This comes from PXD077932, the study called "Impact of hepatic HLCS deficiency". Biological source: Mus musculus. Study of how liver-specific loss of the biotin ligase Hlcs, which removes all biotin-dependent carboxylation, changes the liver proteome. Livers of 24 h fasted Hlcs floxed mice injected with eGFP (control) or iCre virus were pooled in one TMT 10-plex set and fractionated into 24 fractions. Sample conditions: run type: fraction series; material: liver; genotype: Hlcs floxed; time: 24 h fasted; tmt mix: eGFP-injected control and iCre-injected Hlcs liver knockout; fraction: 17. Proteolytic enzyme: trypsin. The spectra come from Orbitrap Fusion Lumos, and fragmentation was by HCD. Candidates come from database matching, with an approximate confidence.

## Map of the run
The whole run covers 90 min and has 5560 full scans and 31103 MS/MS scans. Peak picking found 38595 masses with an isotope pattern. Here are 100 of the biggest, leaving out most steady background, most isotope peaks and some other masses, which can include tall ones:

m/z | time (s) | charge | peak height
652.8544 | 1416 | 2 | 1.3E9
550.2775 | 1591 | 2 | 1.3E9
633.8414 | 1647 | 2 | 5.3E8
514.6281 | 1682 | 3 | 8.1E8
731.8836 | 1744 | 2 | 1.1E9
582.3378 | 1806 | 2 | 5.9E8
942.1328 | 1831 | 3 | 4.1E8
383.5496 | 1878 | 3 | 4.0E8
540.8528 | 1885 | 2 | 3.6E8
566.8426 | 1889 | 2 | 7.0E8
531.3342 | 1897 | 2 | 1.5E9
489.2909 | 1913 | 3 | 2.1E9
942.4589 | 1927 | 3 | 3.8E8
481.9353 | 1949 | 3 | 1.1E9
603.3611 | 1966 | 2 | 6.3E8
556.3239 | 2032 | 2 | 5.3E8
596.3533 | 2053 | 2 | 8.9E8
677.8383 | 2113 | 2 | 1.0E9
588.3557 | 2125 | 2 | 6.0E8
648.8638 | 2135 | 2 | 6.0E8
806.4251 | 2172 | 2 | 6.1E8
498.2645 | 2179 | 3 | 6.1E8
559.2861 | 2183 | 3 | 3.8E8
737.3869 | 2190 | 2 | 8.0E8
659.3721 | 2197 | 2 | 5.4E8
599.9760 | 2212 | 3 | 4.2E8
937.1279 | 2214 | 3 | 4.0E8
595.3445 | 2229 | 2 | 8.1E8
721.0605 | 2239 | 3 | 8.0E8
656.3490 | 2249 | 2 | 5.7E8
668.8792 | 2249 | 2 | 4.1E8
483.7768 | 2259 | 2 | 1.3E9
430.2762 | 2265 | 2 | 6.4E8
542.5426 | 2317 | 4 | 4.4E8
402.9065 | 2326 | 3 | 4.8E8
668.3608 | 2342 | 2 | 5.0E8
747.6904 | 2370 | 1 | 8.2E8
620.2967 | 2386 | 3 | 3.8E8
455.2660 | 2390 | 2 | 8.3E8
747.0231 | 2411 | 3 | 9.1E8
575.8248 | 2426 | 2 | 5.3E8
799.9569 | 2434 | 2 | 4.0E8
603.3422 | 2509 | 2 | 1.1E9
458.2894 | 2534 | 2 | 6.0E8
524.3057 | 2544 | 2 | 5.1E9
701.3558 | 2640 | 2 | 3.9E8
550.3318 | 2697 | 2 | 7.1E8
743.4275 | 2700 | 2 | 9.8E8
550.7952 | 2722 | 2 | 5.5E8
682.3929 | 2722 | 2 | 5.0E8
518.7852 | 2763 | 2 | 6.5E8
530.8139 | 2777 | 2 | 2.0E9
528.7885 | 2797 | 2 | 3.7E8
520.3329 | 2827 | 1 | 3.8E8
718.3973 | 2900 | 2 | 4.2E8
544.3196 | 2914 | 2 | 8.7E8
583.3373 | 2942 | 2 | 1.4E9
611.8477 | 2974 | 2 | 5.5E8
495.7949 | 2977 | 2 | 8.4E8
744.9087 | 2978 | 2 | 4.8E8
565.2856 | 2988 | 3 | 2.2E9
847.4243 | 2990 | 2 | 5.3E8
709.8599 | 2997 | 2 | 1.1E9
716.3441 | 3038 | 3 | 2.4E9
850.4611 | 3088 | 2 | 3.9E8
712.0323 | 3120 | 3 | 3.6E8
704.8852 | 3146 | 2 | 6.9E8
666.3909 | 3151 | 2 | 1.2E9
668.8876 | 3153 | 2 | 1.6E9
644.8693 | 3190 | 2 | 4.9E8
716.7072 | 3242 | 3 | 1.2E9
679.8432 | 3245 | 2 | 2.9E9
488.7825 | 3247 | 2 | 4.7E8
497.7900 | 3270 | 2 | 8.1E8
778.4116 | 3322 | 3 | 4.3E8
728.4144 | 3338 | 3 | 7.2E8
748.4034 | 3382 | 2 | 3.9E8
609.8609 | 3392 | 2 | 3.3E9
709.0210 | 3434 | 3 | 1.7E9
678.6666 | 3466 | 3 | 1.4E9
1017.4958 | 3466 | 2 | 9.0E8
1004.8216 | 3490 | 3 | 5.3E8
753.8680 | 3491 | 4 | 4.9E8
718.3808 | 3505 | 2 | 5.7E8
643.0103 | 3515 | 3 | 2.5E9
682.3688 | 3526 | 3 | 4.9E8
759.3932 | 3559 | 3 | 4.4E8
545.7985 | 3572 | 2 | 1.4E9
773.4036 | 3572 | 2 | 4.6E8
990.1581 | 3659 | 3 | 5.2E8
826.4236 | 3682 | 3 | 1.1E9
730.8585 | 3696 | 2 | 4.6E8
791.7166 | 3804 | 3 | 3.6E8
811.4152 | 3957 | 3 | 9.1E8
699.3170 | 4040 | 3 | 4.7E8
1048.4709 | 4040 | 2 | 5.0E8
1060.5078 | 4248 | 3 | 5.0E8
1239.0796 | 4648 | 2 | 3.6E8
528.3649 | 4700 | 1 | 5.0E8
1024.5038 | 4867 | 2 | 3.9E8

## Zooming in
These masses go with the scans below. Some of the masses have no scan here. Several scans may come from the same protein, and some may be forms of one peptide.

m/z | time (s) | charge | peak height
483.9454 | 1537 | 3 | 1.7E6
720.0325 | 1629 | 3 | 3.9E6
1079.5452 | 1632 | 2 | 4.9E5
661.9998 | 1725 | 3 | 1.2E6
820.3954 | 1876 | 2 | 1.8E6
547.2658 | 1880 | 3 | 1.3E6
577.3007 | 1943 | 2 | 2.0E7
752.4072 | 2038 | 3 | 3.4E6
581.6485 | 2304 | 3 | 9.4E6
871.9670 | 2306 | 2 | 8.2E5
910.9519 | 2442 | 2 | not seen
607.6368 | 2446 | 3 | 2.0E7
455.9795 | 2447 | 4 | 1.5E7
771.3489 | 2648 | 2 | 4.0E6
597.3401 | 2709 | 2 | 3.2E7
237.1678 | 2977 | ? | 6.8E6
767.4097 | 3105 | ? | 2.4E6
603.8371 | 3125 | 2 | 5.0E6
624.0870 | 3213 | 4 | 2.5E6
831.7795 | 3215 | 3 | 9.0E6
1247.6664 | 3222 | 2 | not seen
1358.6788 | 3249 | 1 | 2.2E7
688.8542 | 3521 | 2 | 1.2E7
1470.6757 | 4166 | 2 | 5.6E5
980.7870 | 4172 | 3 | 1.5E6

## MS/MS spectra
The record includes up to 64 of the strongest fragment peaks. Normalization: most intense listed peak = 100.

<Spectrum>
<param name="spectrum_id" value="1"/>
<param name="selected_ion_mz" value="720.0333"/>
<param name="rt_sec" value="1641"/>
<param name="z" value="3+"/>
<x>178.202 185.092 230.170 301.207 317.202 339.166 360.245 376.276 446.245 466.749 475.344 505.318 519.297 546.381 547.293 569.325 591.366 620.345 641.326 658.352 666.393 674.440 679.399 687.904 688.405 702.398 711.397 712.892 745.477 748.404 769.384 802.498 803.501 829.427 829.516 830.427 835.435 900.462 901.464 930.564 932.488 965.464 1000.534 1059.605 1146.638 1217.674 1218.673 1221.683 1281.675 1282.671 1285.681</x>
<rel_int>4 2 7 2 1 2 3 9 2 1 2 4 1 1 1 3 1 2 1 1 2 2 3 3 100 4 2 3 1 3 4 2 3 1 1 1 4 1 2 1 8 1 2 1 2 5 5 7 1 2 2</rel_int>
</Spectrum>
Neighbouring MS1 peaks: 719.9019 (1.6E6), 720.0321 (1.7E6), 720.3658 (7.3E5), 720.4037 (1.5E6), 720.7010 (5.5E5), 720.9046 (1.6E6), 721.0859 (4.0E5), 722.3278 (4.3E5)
What each peak is:
376.276 → y1
505.318 → y2
620.345 → y3
748.404 → y5
835.435 → y6
932.488 → y7
466.749 → y7 2+
641.326 → b6
769.384 → b7
230.170 → tag ion
Putative IDs: {"TPVQSQQPSATTPSGADEK[+229.1629]": 0.90}
From: 26S proteasome non-ATPase regulatory subunit 2 (Psmd2, Q8VDM4)

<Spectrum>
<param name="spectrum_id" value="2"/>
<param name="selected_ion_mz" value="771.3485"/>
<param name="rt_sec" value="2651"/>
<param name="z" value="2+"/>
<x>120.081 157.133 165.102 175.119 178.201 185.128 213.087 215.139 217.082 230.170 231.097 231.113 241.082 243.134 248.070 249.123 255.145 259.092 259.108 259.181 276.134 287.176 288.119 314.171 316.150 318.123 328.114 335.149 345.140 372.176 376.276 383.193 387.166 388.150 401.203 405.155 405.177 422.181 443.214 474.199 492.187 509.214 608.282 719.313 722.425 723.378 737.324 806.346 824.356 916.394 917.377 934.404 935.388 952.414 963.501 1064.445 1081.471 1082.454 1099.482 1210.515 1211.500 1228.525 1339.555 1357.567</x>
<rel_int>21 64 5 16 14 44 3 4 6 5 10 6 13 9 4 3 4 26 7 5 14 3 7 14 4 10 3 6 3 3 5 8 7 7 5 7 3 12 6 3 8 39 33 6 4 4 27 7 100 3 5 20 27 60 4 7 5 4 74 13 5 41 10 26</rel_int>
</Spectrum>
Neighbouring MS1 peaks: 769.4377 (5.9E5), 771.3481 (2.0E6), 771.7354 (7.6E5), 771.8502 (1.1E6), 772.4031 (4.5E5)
What each peak is:
175.119 → y1
335.149 → y2
422.181 → y3
509.214 → y4
608.282 → y5
737.324 → y6
824.356 → y7
952.414 → y8
1099.482 → y9
1228.525 → y10
1357.567 → y11
185.128 → b2
314.171 → b3
443.214 → b4
318.123 → y2-NH3
405.155 → y3-NH3
492.187 → y4-NH3
719.313 → y6-H2O
806.346 → y7-H2O
935.388 → y8-NH3
1081.471 → y9-H2O
1082.454 → y9-NH3
1210.515 → y10-H2O
1211.500 → y10-NH3
1339.555 → y11-H2O
157.133 → a2
215.139 → internal LE-CO
217.082 → internal SE
231.097 → internal EE-CO
241.082 → internal EE-H2O
243.134 → internal LE
248.070 → internal SC[+57.0215]
259.092 → internal EE
276.134 → internal FQ
316.150 → internal SEV
345.140 → internal QSE
372.176 → internal LEE
387.166 → internal EFQ-H2O
405.177 → internal EFQ
120.081 → immonium F
Putative IDs: {"ALEEFQSEVSSC[+57.0215]R": 0.99}
From: Complement component C8 beta chain (C8b, Q8BH35)

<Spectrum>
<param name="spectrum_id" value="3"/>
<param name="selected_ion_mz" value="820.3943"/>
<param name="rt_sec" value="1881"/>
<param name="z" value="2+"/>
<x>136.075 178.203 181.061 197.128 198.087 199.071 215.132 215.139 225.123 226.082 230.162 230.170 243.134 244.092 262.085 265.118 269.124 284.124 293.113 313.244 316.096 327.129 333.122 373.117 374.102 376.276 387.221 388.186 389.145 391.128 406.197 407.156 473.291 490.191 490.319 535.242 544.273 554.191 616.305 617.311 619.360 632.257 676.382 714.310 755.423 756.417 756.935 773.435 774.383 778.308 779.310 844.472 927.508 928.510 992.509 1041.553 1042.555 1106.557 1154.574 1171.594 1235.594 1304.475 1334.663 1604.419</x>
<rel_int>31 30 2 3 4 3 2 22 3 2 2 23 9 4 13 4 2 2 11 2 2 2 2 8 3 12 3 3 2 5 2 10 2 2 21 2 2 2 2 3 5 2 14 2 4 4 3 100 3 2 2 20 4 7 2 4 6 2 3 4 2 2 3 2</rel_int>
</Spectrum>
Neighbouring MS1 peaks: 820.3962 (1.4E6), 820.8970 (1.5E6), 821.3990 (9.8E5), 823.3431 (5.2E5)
What each peak is:
376.276 → y1
490.319 → y2
619.360 → y3
676.382 → y4
773.435 → y5
844.472 → y6
243.134 → b2
406.197 → b3
535.242 → b4
473.291 → y2-NH3
755.423 → y5-H2O
927.508 → y7-CH4SO
1041.553 → y8-CH4SO
544.273 → y8-H2O 2+
225.123 → b2-H2O
388.186 → b3-H2O
632.257 → b5-NH3
778.308 → b6-H2O
215.139 → a2
226.082 → internal EN-H2O
244.092 → internal EN
262.085 → internal NM[+15.9949]
265.118 → internal YE-CO
284.124 → internal PGE
293.113 → internal YE
333.122 → internal NM[+15.9949]A
373.117 → internal ENM[+15.9949]-H2O
389.145 → internal YEN-H2O
391.128 → internal ENM[+15.9949]
407.156 → internal YEN
554.191 → internal YENM[+15.9949]
136.075 → immonium Y
230.170 → tag ion
Putative IDs: {"EIYENM[+15.9949]APGENK[+229.1629]": 0.99}
From: 26S proteasome non-ATPase regulatory subunit 2 (Psmd2, Q8VDM4)

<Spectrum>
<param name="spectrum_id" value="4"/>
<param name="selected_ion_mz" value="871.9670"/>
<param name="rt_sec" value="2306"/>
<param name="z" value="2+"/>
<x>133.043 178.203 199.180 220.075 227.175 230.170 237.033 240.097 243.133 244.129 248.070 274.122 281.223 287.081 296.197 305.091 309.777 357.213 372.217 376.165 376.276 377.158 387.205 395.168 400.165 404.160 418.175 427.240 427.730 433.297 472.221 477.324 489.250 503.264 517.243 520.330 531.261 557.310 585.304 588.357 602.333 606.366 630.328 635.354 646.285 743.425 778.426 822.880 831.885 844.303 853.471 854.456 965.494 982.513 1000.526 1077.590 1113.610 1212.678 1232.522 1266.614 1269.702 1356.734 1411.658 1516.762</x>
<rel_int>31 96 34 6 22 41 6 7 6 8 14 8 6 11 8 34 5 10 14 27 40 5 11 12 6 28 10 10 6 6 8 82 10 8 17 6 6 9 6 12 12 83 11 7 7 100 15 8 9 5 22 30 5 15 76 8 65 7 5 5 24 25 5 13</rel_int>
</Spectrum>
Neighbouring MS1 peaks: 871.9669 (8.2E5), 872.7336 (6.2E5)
What each peak is:
376.276 → y1
477.324 → y2
606.366 → y3
1113.610 → y7
557.310 → y7 2+
1212.678 → y8
1269.702 → y9
635.354 → y9 2+
1356.734 → y10
1516.762 → y11
227.175 → b2
387.205 → b3
531.261 → b5
630.328 → b6
1266.614 → b11
588.357 → y3-H2O
853.471 → y5-H2O
199.180 → a2
503.264 → a5
602.333 → a6
220.075 → internal C[+57.0215]S-CO
243.133 → internal IE
244.129 → internal SGV
248.070 → internal C[+57.0215]S
274.122 → internal LC[+57.0215]
287.081 → internal C[+57.0215]SG-H2O
305.091 → internal C[+57.0215]SG
357.213 → internal SGVI
377.158 → internal EQH-H2O
395.168 → internal EQH
404.160 → internal C[+57.0215]SGV
418.175 → internal LC[+57.0215]SG
133.043 → immonium C(cam)
230.170 → tag ion
Putative IDs: {"LLC[+57.0215]SGVIEQHETK[+229.1629]": 0.99}
From: Succinyl-CoA:glutarate CoA-transferase (Sugct, Q7TNE1)

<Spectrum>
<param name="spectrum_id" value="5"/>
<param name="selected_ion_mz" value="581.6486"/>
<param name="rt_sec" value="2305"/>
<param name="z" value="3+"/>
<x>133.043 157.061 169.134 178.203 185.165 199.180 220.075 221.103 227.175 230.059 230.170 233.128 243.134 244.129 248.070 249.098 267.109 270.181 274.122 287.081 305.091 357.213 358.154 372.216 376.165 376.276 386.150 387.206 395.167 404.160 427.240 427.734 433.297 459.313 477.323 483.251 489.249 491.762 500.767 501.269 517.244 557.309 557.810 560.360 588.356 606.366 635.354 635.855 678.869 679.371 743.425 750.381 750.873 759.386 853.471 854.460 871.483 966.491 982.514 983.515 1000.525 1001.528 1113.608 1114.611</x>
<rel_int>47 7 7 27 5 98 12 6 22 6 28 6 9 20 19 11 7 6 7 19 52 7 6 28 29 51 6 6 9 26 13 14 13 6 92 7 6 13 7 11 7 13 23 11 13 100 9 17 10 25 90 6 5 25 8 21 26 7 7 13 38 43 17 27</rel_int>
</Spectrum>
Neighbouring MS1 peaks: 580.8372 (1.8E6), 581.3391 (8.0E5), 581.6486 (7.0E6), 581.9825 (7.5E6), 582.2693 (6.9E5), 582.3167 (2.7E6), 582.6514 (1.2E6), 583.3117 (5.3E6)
Same neutral mass as scan 4, at another charge and at about the same time. Recurring here: scan 4's b2, b3, y1, y2, y3, y7, y7 2+ and y9 2+.
What each peak is:
376.276 → y1
477.323 → y2
606.366 → y3
372.216 → y4 2+
871.483 → y5
500.767 → y6 2+
1113.608 → y7
557.309 → y7 2+
635.354 → y9 2+
678.869 → y10 2+
227.175 → b2
387.206 → b3
459.313 → y2-H2O
588.356 → y3-H2O
853.471 → y5-H2O
427.240 → y5-H2O 2+
427.734 → y5-NH3 2+
491.762 → y6-H2O 2+
199.180 → a2
220.075 → internal C[+57.0215]S-CO
230.059 → internal C[+57.0215]S-H2O
243.134 → internal IE
244.129 → internal SGV
248.070 → internal C[+57.0215]S
249.098 → internal HE-H2O
267.109 → internal HE
270.181 → internal GVI
274.122 → internal LC[+57.0215]
287.081 → internal C[+57.0215]SG-H2O
305.091 → internal C[+57.0215]SG
357.213 → internal SGVI
395.167 → internal EQH
404.160 → internal C[+57.0215]SGV
133.043 → immonium C(cam)
230.170 → tag ion
Putative IDs: {"LLC[+57.0215]SGVIEQHETK[+229.1629]": 0.99}
From: Succinyl-CoA:glutarate CoA-transferase (Sugct, Q7TNE1)

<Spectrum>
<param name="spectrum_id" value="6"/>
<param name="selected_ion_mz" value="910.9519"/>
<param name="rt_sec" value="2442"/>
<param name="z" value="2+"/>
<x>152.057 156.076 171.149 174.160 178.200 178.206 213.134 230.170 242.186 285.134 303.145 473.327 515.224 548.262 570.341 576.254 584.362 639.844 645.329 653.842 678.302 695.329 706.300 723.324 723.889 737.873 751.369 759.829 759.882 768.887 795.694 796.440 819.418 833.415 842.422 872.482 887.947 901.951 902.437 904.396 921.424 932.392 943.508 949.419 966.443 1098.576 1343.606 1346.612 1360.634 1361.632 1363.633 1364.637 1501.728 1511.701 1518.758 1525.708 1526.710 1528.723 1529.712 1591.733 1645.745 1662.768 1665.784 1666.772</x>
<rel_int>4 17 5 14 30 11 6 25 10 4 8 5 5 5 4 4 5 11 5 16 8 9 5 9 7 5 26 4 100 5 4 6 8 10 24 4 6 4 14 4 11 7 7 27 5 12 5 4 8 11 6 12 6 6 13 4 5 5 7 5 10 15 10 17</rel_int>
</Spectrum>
What each peak is:
156.076 → y1
303.145 → y2
515.224 → y4
872.482 → y5
1098.576 → y7
576.254 → b5
723.324 → b6
949.419 → b8
653.842 → b9 2+
1518.758 → b11
759.882 → b11 2+
833.415 → b12 2+
285.134 → y2-H2O
706.300 → b6-NH3
932.392 → b8-NH3
645.329 → b9-NH3 2+
1501.728 → b11-NH3
751.369 → b11-NH3 2+
548.262 → a5
695.329 → a6
921.424 → a8
901.951 → precursor-H2O 2+
902.437 → precursor-NH3 2+
570.341 → internal K[+229.1629]PD
584.362 → internal PEK[+229.1629]
796.440 → internal PEK[+229.1629]PD
943.508 → internal PEK[+229.1629]PDF
230.170 → tag ion
Putative IDs: {"RTGC[+57.0215]TFPEK[+229.1629]PDFH": 0.99}
From: Adenosine kinase (Adk, P55264)

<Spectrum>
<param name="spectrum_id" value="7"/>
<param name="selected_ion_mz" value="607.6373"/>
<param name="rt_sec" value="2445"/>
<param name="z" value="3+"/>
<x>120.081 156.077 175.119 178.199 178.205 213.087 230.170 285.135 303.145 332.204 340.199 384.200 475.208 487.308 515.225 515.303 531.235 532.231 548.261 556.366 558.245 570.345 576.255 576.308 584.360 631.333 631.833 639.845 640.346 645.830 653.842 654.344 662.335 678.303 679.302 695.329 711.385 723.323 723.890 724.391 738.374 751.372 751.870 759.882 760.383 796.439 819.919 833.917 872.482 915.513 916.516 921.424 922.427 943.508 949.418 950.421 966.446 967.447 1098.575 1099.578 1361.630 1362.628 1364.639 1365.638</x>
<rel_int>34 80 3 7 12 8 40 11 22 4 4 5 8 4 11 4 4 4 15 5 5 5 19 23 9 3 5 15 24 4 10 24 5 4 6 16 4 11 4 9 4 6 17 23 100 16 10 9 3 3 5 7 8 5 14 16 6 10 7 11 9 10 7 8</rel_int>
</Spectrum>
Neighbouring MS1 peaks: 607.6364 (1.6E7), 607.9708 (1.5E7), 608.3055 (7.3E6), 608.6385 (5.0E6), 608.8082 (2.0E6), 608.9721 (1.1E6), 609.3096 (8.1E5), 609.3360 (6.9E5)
The same neutral mass as scan 6, at another charge and at about the same time. Recurring here: that scan's b8, b9 2+, b11 2+, y1, y2, y4, y5 and y7.
What each peak is:
156.077 → y1
303.145 → y2
515.225 → y4
872.482 → y5
1098.575 → y7
475.208 → b4
576.255 → b5
723.323 → b6
949.418 → b8
653.842 → b9 2+
759.882 → b11 2+
285.135 → y2-H2O
558.245 → b5-H2O
751.372 → b11-NH3 2+
548.261 → a5
695.329 → a6
921.424 → a8
570.345 → internal K[+229.1629]PD
584.360 → internal PEK[+229.1629]
796.439 → internal PEK[+229.1629]PD
943.508 → internal PEK[+229.1629]PDF
120.081 → immonium F
230.170 → tag ion
950.421 → b8 iso1
Putative IDs: {"RTGC[+57.0215]TFPEK[+229.1629]PDFH": 0.99}
From: Adenosine kinase (Adk, P55264)

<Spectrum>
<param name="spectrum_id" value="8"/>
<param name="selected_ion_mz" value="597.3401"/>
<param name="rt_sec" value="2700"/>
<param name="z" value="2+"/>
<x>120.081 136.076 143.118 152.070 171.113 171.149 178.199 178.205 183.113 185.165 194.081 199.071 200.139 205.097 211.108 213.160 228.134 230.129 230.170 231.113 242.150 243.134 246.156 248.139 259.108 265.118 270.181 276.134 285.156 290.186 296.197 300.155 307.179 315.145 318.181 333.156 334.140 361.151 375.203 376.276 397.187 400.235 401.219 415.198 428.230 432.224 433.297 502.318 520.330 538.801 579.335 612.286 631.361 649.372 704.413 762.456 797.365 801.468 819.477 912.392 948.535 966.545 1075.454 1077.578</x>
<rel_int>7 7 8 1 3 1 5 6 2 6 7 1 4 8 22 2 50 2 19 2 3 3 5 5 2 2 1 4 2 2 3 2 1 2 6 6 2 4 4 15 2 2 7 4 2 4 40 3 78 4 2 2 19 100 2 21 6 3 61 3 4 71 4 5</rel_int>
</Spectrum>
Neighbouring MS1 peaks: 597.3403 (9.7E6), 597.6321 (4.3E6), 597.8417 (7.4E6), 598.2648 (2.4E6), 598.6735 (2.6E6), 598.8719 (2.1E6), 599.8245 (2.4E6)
What each peak is:
376.276 → y1
433.297 → y2
520.330 → y3
649.372 → y4
762.456 → y5
819.477 → y6
966.545 → y7
228.134 → b2
375.203 → b3
432.224 → b4
502.318 → y3-H2O
631.361 → y4-H2O
801.468 → y6-H2O
948.535 → y7-H2O
1077.578 → y8-NH3
538.801 → y8-H2O 2+
211.108 → b2-NH3
415.198 → b4-NH3
200.139 → a2
143.118 → internal GI-CO
171.113 → internal GI
205.097 → internal FG
243.134 → internal IE
248.139 → internal QF-CO
276.134 → internal QF
300.155 → internal GIE
318.181 → internal FGI
333.156 → internal QFG
120.081 → immonium F
230.170 → tag ion
Putative IDs: {"VQFGIESGK[+229.1629]": 0.99}
From: Pyruvate kinase PKLR (Pklr, P53657)

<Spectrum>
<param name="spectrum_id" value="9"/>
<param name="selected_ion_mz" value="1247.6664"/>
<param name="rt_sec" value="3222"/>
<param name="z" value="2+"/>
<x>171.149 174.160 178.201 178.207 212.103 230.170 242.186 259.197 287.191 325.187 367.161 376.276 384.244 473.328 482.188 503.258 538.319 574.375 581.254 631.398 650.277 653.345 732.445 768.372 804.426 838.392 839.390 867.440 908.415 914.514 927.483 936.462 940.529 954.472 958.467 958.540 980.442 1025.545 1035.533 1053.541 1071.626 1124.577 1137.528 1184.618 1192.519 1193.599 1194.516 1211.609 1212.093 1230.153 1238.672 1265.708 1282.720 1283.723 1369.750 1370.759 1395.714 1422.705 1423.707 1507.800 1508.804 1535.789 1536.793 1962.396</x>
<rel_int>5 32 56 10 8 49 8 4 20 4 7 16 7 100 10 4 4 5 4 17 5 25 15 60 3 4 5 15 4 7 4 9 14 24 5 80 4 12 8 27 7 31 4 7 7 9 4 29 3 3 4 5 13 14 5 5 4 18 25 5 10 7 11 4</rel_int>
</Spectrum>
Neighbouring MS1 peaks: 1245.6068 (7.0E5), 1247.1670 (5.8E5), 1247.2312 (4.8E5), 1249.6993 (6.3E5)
What each peak is:
376.276 → y1
473.328 → y2
574.375 → y3
631.398 → y4
732.445 → y5
958.540 → y7
1071.626 → y8
1282.720 → y10
1369.750 → y11
287.191 → b1
384.244 → b2
538.319 → b4
653.345 → b5
768.372 → b6
867.440 → b7
954.472 → b8
1053.541 → b9
1124.577 → b10
1211.609 → b11
1422.705 → b13
1535.789 → b14
940.529 → y7-H2O
936.462 → b8-H2O
1035.533 → b9-H2O
1193.599 → b11-H2O
259.197 → a1
1025.545 → a9
1507.800 → a14
212.103 → internal PN
325.187 → internal PNI
367.161 → internal PPGD
482.188 → internal PPGDD
581.254 → internal PPGDDV
230.170 → tag ion
1283.723 → y10 iso1
1370.759 → y11 iso1
1423.707 → b13 iso1
1508.804 → a14 iso1
1536.793 → b14 iso1
Putative IDs: {"[+229.1629]-GPPGDDVSVASPNIPETGTPK[+229.1629] with an M+1 precursor": 0.99}
From: HBS1-like protein (Hbs1l, Q69ZS7)

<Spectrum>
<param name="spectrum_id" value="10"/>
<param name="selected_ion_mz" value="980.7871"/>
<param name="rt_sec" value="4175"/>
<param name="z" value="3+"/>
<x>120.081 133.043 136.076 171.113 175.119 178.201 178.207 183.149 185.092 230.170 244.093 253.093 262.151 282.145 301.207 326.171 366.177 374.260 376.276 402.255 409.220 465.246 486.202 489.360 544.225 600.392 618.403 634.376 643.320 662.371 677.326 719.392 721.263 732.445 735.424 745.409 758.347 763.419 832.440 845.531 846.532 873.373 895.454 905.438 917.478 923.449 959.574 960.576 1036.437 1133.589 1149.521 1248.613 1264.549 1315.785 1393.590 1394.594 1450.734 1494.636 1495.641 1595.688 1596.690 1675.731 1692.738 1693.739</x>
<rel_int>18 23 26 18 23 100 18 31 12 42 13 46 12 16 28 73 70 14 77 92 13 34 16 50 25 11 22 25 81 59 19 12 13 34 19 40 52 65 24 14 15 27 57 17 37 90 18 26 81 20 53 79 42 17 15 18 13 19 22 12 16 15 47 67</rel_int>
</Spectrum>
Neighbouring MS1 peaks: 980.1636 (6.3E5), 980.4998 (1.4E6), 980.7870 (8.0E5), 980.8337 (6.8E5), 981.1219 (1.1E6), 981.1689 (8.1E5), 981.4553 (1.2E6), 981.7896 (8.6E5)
What each peak is:
175.119 → y1
262.151 → y2
409.220 → y3
643.320 → y5
758.347 → y6
873.373 → y7
1036.437 → y8
1149.521 → y9
1264.549 → y10
1393.590 → y11
1494.636 → y12
1595.688 → y13
1692.738 → y14
301.207 → b1
402.255 → b2
662.371 → b4
763.419 → b5
923.449 → b6
1133.589 → b8
1248.613 → b9
745.409 → b5-H2O
905.438 → b6-H2O
374.260 → a2
634.376 → a4
735.424 → a5
895.454 → a6
326.171 → internal PLD
486.202 → internal C[+57.0215]PLD
544.225 → internal PTTED
120.081 → immonium F
133.043 → immonium C(cam)
136.076 → immonium Y
230.170 → tag ion
1394.594 → y11 iso1
1495.641 → y12 iso1
1596.690 → y13 iso1
1693.739 → y14 iso1
Putative IDs: {"[+229.1629]-ATPYTC[+57.0215]PLDPTTEDIYDDSFFSR": 0.99}
From: Ubiquitin-like modifier-activating enzyme 7 (Uba7, Q9DBK7)

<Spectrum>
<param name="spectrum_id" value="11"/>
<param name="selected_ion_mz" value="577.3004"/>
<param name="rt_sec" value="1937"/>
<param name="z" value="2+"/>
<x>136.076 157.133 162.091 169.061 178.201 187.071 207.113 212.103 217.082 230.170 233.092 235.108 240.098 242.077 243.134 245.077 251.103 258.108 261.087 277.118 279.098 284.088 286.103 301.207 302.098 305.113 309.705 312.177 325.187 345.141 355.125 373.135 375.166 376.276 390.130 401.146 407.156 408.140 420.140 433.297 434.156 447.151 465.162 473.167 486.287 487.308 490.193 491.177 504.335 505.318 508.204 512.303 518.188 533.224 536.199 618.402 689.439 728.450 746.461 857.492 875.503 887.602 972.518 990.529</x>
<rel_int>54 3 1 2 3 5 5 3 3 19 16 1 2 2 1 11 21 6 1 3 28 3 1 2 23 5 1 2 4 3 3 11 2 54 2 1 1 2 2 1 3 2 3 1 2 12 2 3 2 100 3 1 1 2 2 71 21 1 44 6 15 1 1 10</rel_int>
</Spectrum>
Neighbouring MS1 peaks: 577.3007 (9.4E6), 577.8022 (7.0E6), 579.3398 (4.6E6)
What each peak is:
376.276 → y1
505.318 → y2
618.402 → y3
689.439 → y4
746.461 → y5
875.503 → y6
990.529 → y7
279.098 → b2
408.140 → b3
465.162 → b4
536.199 → b5
487.308 → y2-H2O
728.450 → y5-H2O
857.492 → y6-H2O
972.518 → y7-H2O
261.087 → b2-H2O
390.130 → b3-H2O
447.151 → b4-H2O
518.188 → b5-H2O
251.103 → a2
508.204 → a5
169.061 → internal EG-H2O
187.071 → internal EG
217.082 → internal DE-CO
240.098 → internal EGA-H2O
243.134 → internal IE
245.077 → internal DE
258.108 → internal EGA
284.088 → internal DEG-H2O
302.098 → internal DEG
373.135 → internal DEGA
136.076 → immonium Y
230.170 → tag ion
Putative IDs: {"YDEGAIEK[+229.1629]": 0.99}
From: Succinyl-CoA:glutarate CoA-transferase (Sugct, Q7TNE1)

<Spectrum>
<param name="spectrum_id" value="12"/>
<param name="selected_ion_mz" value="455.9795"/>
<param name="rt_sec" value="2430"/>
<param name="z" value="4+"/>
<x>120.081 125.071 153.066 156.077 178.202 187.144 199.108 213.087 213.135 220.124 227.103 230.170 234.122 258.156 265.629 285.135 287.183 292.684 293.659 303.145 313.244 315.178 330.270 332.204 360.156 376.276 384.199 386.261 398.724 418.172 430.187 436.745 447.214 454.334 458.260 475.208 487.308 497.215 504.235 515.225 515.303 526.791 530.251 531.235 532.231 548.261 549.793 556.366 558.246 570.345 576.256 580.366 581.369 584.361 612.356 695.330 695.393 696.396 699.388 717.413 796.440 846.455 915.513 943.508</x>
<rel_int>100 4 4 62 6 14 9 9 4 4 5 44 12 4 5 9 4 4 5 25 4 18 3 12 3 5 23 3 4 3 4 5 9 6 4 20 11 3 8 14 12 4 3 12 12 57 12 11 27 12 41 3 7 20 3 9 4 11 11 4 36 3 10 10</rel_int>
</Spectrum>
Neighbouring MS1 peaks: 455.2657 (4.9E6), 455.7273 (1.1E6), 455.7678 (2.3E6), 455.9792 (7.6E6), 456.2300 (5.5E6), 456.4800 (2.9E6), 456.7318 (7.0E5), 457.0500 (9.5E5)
The same neutral mass as scan 6, at another charge and at about the same time. The peaks in common include that scan's b5, y1, y2 and y4.
What each peak is:
156.077 → y1
303.145 → y2
418.172 → y3
515.225 → y4
436.745 → y5 2+
549.793 → y7 2+
258.156 → b2
315.178 → b3
475.208 → b4
576.256 → b5
285.135 → y2-H2O
497.215 → y4-H2O
558.246 → b5-H2O
287.183 → a3
447.214 → a4
548.261 → a5
199.108 → internal PE-CO
213.087 → internal PD
227.103 → internal PE
360.156 → internal PDF
487.308 → internal EK[+229.1629]
570.345 → internal K[+229.1629]PD
584.361 → internal PEK[+229.1629]
699.388 → internal EK[+229.1629]PD
717.413 → internal K[+229.1629]PDF
796.440 → internal PEK[+229.1629]PD
943.508 → internal PEK[+229.1629]PDF
120.081 → immonium F
230.170 → tag ion
Putative IDs: {"RTGC[+57.0215]TFPEK[+229.1629]PDFH": 0.99}
From: Adenosine kinase (Adk, P55264)

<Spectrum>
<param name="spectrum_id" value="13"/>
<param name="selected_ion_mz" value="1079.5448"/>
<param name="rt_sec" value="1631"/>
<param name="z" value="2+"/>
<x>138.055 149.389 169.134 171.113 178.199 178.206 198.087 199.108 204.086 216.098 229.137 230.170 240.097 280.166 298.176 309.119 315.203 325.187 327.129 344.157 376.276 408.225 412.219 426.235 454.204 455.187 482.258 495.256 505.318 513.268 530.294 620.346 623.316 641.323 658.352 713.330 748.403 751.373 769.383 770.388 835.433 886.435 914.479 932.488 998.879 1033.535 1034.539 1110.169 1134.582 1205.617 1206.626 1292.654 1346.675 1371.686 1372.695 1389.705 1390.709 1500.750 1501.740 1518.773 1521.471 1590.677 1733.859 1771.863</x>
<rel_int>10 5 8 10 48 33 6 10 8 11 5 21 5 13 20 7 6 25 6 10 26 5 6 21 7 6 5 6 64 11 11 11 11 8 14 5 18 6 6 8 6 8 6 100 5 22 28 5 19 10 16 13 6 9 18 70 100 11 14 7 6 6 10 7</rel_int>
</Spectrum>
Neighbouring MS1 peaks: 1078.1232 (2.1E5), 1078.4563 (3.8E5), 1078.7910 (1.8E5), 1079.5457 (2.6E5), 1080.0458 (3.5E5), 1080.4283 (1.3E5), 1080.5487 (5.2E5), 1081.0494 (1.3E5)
Same neutral mass as scan 1, in a different charge state and at about the same time. Shared peaks include that scan's b6, b7, y1, y2, y3, y5, y6 and y7.
What each peak is:
376.276 → y1
505.318 → y2
620.346 → y3
748.403 → y5
835.433 → y6
932.488 → y7
1033.535 → y8
1134.582 → y9
1205.617 → y10
1292.654 → y11
1389.705 → y12
199.108 → b2
298.176 → b3
426.235 → b4
513.268 → b5
641.323 → b6
769.383 → b7
914.479 → y7-H2O
1371.686 → y12-H2O
1500.750 → y13-NH3
280.166 → b3-H2O
408.225 → b4-H2O
495.256 → b5-H2O
623.316 → b6-H2O
751.373 → b7-H2O
171.113 → a2
198.087 → internal QS-H2O
216.098 → internal QS
325.187 → internal PVQ
344.157 → internal QSQ
412.219 → internal PVQS
230.170 → tag ion
1034.539 → y8 iso1
1390.709 → y12 iso1
Putative IDs: {"TPVQSQQPSATTPSGADEK[+229.1629]": 0.99}
From: 26S proteasome non-ATPase regulatory subunit 2 (Psmd2, Q8VDM4)

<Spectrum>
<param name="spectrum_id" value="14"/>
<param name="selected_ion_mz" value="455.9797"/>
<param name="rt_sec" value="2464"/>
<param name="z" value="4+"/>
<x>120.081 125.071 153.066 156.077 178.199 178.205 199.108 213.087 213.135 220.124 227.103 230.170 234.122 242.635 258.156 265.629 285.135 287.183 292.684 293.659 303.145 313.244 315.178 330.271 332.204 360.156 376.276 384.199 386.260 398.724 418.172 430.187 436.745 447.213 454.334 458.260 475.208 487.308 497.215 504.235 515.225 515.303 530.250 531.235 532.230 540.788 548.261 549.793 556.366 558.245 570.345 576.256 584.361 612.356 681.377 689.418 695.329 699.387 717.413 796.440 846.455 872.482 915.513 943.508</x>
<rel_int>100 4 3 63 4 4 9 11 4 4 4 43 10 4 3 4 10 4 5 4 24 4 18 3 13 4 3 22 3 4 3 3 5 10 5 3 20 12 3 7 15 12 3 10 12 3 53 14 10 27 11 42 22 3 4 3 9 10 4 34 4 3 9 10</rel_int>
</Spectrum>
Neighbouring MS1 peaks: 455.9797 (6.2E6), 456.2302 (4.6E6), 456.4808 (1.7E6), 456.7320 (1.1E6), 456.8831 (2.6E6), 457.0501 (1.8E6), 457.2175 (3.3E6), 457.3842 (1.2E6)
The same neutral mass as scan 7, at another charge and at about the same time. Recurring here: scan 7's b4, b5, y1, y2, y4 and y5.
What each peak is:
156.077 → y1
303.145 → y2
418.172 → y3
515.225 → y4
872.482 → y5
436.745 → y5 2+
549.793 → y7 2+
258.156 → b2
315.178 → b3
475.208 → b4
576.256 → b5
285.135 → y2-H2O
497.215 → y4-H2O
540.788 → y7-H2O 2+
558.245 → b5-H2O
287.183 → a3
447.213 → a4
548.261 → a5
199.108 → internal PE-CO
213.087 → internal PD
227.103 → internal PE
360.156 → internal PDF
487.308 → internal EK[+229.1629]
570.345 → internal K[+229.1629]PD
584.361 → internal PEK[+229.1629]
699.387 → internal EK[+229.1629]PD
717.413 → internal K[+229.1629]PDF
796.440 → internal PEK[+229.1629]PD
943.508 → internal PEK[+229.1629]PDF
120.081 → immonium F
230.170 → tag ion
Putative IDs: {"RTGC[+57.0215]TFPEK[+229.1629]PDFH": 0.99}
From: Adenosine kinase (Adk, P55264)

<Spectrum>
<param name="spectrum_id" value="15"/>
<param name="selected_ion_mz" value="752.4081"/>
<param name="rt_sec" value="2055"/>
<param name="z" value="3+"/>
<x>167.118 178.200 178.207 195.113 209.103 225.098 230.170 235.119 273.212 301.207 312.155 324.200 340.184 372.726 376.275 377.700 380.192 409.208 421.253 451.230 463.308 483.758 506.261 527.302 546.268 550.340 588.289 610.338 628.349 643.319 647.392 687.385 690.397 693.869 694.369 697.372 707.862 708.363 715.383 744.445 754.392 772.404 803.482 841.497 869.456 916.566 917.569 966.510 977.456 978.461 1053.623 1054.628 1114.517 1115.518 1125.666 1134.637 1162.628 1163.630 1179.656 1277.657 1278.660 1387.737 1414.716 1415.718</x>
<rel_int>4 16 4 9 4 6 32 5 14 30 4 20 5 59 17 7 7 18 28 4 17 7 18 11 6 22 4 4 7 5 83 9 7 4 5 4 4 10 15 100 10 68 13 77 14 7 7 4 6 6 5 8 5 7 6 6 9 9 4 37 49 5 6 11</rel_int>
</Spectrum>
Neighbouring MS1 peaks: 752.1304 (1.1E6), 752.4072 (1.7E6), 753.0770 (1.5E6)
What each peak is:
376.275 → y1
463.308 → y2
550.340 → y3
647.392 → y4
324.200 → y4 2+
744.445 → y5
372.726 → y5 2+
841.497 → y6
421.253 → y6 2+
301.207 → b1
527.302 → b3
628.349 → b4
715.383 → b5
772.404 → b6
869.456 → b7
966.510 → b8
1162.628 → b10
1277.657 → b11
1414.716 → b12
707.862 → b12 2+
610.338 → b4-H2O
697.372 → b5-H2O
754.392 → b6-H2O
273.212 → a1
687.385 → a5
1134.637 → a10
167.118 → internal PP-CO
195.113 → internal PP
235.119 → internal HP
312.155 → internal PVD
409.208 → internal PPVD
506.261 → internal PPPVD
546.268 → internal PPVDH
643.319 → internal PPPVDH
230.170 → tag ion
1163.630 → b10 iso1
1278.660 → b11 iso1
1415.718 → b12 iso1
Putative IDs: {"[+229.1629]-APETSGPPPVDHPPPSSK[+229.1629]": 0.99}
From: Steroid receptor RNA activator 1 (Sra1, Q80VJ2)

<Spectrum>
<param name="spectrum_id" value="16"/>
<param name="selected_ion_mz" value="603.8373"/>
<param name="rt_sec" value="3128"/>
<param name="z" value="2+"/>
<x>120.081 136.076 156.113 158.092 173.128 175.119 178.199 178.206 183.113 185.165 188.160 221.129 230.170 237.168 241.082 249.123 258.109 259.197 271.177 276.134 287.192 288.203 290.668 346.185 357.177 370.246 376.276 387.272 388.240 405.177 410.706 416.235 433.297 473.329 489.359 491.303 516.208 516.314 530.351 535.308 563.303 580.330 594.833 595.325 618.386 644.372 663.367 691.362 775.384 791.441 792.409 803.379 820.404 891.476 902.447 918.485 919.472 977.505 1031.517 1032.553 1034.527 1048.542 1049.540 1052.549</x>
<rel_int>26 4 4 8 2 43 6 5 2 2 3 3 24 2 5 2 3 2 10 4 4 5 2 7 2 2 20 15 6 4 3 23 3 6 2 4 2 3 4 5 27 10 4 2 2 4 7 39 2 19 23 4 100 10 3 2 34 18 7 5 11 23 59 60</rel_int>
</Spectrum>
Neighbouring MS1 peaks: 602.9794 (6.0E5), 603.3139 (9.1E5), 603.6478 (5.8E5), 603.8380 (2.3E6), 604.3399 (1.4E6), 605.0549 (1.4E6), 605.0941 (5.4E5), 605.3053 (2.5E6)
What each peak is:
175.119 → y1
288.203 → y2
387.272 → y3
516.314 → y4
644.372 → y5
791.441 → y6
287.192 → b1
416.235 → b2
563.303 → b3
691.362 → b4
820.404 → b5
919.472 → b6
1032.553 → b7
158.092 → y1-NH3
271.177 → y2-NH3
370.246 → y3-NH3
803.379 → b5-NH3
902.447 → b6-NH3
259.197 → a1
388.240 → a2
535.308 → a3
663.367 → a4
792.409 → a5
891.476 → a6
594.833 → precursor-H2O 2+
595.325 → precursor-NH3 2+
258.109 → internal QE
276.134 → internal FQ
357.177 → internal QEV
405.177 → internal EFQ
120.081 → immonium F
230.170 → tag ion
Putative IDs: {"[+229.1629]-GEFQEVLR": 0.99}
From: Transducin beta-like protein 2 (Tbl2, Q9R099)

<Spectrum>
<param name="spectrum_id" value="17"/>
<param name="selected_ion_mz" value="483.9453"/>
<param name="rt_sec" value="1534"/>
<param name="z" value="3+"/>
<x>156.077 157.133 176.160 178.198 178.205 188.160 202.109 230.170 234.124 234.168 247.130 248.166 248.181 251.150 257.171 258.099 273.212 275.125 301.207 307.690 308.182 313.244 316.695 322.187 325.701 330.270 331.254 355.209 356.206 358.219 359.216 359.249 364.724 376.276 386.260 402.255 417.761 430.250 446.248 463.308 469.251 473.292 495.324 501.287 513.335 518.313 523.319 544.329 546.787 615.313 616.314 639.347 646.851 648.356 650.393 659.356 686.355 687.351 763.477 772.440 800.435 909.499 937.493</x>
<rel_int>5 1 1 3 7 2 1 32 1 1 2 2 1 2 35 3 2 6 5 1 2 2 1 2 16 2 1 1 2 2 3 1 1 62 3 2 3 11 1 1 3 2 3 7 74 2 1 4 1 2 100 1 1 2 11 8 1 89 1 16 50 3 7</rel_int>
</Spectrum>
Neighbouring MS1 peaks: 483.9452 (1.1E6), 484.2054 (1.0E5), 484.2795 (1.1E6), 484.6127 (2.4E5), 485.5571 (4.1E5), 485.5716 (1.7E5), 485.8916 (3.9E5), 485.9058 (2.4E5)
What each peak is:
376.276 → y1
513.335 → y2
257.171 → y2 2+
650.393 → y3
325.701 → y3 2+
763.477 → y4
417.761 → y5 2+
301.207 → b1
430.250 → b2
501.287 → b3
616.314 → b4
687.351 → b5
800.435 → b6
937.493 → b7
469.251 → b7 2+
359.249 → y1-NH3
495.324 → y2-H2O
273.212 → a1
402.255 → a2
473.292 → a3
659.356 → a5
772.440 → a6
909.499 → a7
247.130 → internal HH-CO
251.150 → internal LH
275.125 → internal HH
322.187 → internal ALH
230.170 → tag ion
Putative IDs: {"[+229.1629]-AEADALHHK[+229.1629]": 0.99}
From: Reticulophagy regulator 2 (Retreg2, Q6NS82)

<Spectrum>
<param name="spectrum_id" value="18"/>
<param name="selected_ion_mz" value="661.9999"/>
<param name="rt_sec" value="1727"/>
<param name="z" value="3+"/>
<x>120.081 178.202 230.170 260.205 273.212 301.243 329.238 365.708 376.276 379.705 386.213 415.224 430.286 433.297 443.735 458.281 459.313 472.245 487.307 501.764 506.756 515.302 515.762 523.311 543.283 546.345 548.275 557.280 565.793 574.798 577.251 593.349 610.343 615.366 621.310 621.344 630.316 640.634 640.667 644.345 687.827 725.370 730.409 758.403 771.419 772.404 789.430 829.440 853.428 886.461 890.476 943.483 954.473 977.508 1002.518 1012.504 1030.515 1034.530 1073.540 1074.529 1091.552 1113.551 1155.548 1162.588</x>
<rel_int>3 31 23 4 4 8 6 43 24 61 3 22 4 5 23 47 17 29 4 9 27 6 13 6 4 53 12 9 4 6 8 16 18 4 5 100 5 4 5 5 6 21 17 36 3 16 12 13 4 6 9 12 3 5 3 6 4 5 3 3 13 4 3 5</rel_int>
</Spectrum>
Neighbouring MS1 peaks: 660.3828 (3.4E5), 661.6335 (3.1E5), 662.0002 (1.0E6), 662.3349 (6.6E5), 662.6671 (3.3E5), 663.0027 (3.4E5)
What each peak is:
376.276 → y1
523.311 → y2
610.343 → y3
725.370 → y4
853.428 → y5
954.473 → y6
1155.548 → y9
329.238 → b1
458.281 → b2
621.344 → b3
758.403 → b4
379.705 → b4 2+
829.440 → b5
415.224 → b5 2+
886.461 → b6
443.735 → b6 2+
943.483 → b7
472.245 → b7 2+
1030.515 → b8
515.762 → b8 2+
630.316 → b10 2+
687.827 → b11 2+
459.313 → y2-CH4SO
546.345 → y3-CH4SO
789.430 → y5-CH4SO
890.476 → y6-CH4SO
977.508 → y7-CH4SO
1034.530 → y8-CH4SO
1091.552 → y9-CH4SO
1162.588 → y10-CH4SO
1012.504 → b8-H2O
506.756 → b8-H2O 2+
1113.551 → b9-H2O
557.280 → b9-H2O 2+
621.310 → b10-H2O 2+
301.243 → a1
430.286 → a2
593.349 → a3
730.409 → a4
1002.518 → a8
640.667 → precursor-CH4SO 3+
230.170 → tag ion
Putative IDs: {"[+229.1629]-VEYHAGGSTQN[+0.9840]SM[+15.9949]K[+229.1629]": 0.99}
From: Adenosine kinase (Adk, P55264)

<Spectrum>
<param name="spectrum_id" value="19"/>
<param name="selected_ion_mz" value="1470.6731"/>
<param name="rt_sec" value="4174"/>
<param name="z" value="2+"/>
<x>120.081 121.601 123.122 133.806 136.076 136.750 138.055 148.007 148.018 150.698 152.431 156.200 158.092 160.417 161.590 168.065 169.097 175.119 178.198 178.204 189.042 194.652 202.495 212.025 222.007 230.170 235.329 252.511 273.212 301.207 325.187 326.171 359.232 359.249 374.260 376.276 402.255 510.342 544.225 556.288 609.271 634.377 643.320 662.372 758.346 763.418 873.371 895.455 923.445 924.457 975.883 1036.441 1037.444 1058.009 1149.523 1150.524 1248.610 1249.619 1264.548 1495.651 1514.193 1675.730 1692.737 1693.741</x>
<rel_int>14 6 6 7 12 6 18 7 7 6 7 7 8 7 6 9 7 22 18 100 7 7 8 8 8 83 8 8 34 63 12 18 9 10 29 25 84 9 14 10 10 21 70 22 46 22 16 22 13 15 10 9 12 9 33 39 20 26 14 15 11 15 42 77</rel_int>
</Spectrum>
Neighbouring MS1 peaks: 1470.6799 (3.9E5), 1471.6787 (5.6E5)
Same neutral mass as scan 10, in a different charge state and at about the same time. Shared peaks include that scan's y1, y5, y6, y7, y8, y9, y10 and y14.
What each peak is:
175.119 → y1
556.288 → y4
643.320 → y5
758.346 → y6
873.371 → y7
1036.441 → y8
1149.523 → y9
1264.548 → y10
1692.737 → y14
301.207 → b1
402.255 → b2
662.372 → b4
763.418 → b5
923.445 → b6
1248.610 → b9
158.092 → y1-NH3
273.212 → a1
374.260 → a2
634.377 → a4
895.455 → a6
326.171 → internal PLD
544.225 → internal PTTED
120.081 → immonium F
136.076 → immonium Y
230.170 → tag ion
1037.444 → y8 iso1
1150.524 → y9 iso1
1249.619 → b9 iso1
1693.741 → y14 iso1
Putative IDs: {"[+229.1629]-ATPYTC[+57.0215]PLDPTTEDIYDDSFFSR": 0.99}
From: Ubiquitin-like modifier-activating enzyme 7 (Uba7, Q9DBK7)

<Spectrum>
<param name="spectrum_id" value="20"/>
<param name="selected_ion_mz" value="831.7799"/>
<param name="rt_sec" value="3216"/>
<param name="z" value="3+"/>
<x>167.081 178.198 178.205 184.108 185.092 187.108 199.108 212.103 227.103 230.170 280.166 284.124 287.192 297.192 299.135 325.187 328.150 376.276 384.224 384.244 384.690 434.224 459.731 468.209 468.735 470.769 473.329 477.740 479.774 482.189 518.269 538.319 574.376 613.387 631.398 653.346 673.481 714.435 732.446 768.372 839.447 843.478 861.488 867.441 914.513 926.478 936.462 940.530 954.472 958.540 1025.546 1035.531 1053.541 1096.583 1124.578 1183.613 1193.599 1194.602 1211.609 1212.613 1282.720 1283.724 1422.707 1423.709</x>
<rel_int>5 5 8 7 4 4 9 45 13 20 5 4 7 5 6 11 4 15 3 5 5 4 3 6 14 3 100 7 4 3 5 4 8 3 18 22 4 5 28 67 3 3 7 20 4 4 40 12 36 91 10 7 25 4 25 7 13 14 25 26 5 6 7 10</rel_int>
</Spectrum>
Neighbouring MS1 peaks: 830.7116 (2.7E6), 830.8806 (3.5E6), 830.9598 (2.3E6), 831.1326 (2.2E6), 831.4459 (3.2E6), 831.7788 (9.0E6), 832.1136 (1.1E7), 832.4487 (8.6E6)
What each peak is:
376.276 → y1
473.329 → y2
574.376 → y3
631.398 → y4
732.446 → y5
861.488 → y6
958.540 → y7
479.774 → y7 2+
1282.720 → y10
287.192 → b1
384.244 → b2
538.319 → b4
653.346 → b5
768.372 → b6
867.441 → b7
954.472 → b8
1053.541 → b9
1124.578 → b10
1211.609 → b11
1422.707 → b13
613.387 → y4-H2O
714.435 → y5-H2O
843.478 → y6-H2O
940.530 → y7-H2O
470.769 → y7-H2O 2+
936.462 → b8-H2O
1035.531 → b9-H2O
1193.599 → b11-H2O
839.447 → a7
926.478 → a8
1025.546 → a9
1096.583 → a10
1183.613 → a11
167.081 → internal SP-H2O
184.108 → internal PN-CO
185.092 → internal SP
187.108 → internal VS
199.108 → internal TP
212.103 → internal PN
227.103 → internal PE
299.135 → internal SPN
325.187 → internal PNI
328.150 → internal PET
482.189 → internal PPGDD
230.170 → tag ion
1194.602 → b11-H2O iso1
1212.613 → b11 iso1
1283.724 → y10 iso1
1423.709 → b13 iso1
Putative IDs: {"[+229.1629]-GPPGDDVSVASPNIPETGTPK[+229.1629]": 0.99}
From: HBS1-like protein (Hbs1l, Q69ZS7)

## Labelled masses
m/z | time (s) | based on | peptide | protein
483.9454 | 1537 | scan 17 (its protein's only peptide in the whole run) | [+229.1629]-AEADALHHK[+229.1629] | Retreg2 (rests on one peptide)
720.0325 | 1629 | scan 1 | TPVQSQQPSATTPSGADEK[+229.1629] | Psmd2
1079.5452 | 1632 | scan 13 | TPVQSQQPSATTPSGADEK[+229.1629] | Psmd2
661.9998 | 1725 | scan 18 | [+229.1629]-VEYHAGGSTQN[+0.9840]SM[+15.9949]K[+229.1629] | Adk
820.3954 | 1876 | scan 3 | EIYENM[+15.9949]APGENK[+229.1629] | Psmd2
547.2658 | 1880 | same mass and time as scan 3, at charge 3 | EIYENM[+15.9949]APGENK[+229.1629] | Psmd2
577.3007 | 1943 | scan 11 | YDEGAIEK[+229.1629] | Sugct
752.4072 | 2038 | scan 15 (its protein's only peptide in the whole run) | [+229.1629]-APETSGPPPVDHPPPSSK[+229.1629] | Sra1 (rests on one peptide)
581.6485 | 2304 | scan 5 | LLC[+57.0215]SGVIEQHETK[+229.1629] | Sugct
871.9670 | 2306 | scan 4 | LLC[+57.0215]SGVIEQHETK[+229.1629] | Sugct
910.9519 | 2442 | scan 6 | RTGC[+57.0215]TFPEK[+229.1629]PDFH | Adk
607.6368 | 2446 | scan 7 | RTGC[+57.0215]TFPEK[+229.1629]PDFH | Adk
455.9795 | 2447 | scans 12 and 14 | RTGC[+57.0215]TFPEK[+229.1629]PDFH | Adk
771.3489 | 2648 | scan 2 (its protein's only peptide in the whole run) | ALEEFQSEVSSC[+57.0215]R | C8b (rests on one peptide)
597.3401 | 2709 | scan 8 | VQFGIESGK[+229.1629] | Pklr
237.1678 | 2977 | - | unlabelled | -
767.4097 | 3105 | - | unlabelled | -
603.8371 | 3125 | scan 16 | [+229.1629]-GEFQEVLR | Tbl2
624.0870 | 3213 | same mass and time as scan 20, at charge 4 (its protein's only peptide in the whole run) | [+229.1629]-GPPGDDVSVASPNIPETGTPK[+229.1629] | Hbs1l (rests on one peptide)
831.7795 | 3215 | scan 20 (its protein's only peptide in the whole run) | [+229.1629]-GPPGDDVSVASPNIPETGTPK[+229.1629] | Hbs1l (rests on one peptide)
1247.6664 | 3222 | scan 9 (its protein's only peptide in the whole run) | [+229.1629]-GPPGDDVSVASPNIPETGTPK[+229.1629] with an M+1 precursor | Hbs1l (rests on one peptide)
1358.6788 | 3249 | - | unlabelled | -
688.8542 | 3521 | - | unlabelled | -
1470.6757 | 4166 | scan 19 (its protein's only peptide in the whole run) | [+229.1629]-ATPYTC[+57.0215]PLDPTTEDIYDDSFFSR | Uba7 (rests on one peptide)
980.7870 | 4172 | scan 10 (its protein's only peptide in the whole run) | [+229.1629]-ATPYTC[+57.0215]PLDPTTEDIYDDSFFSR | Uba7 (rests on one peptide)

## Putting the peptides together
- Scans 1, 3 and 13: 2 peptides of 26S proteasome non-ATPase regulatory subunit 2 (Psmd2, Q8VDM4). These scans cover residues 9-27 and 108-119 of its 908 residues.
- Scans 4, 5 and 11: 2 peptides of Succinyl-CoA:glutarate CoA-transferase (Sugct, Q7TNE1). These scans cover residues 416-436 of its 436 residues.
- Scans 6, 7, 12, 14 and 18: 2 peptides of Adenosine kinase (Adk, P55264). These scans cover residues 74-87 and 349-361 of its 361 residues.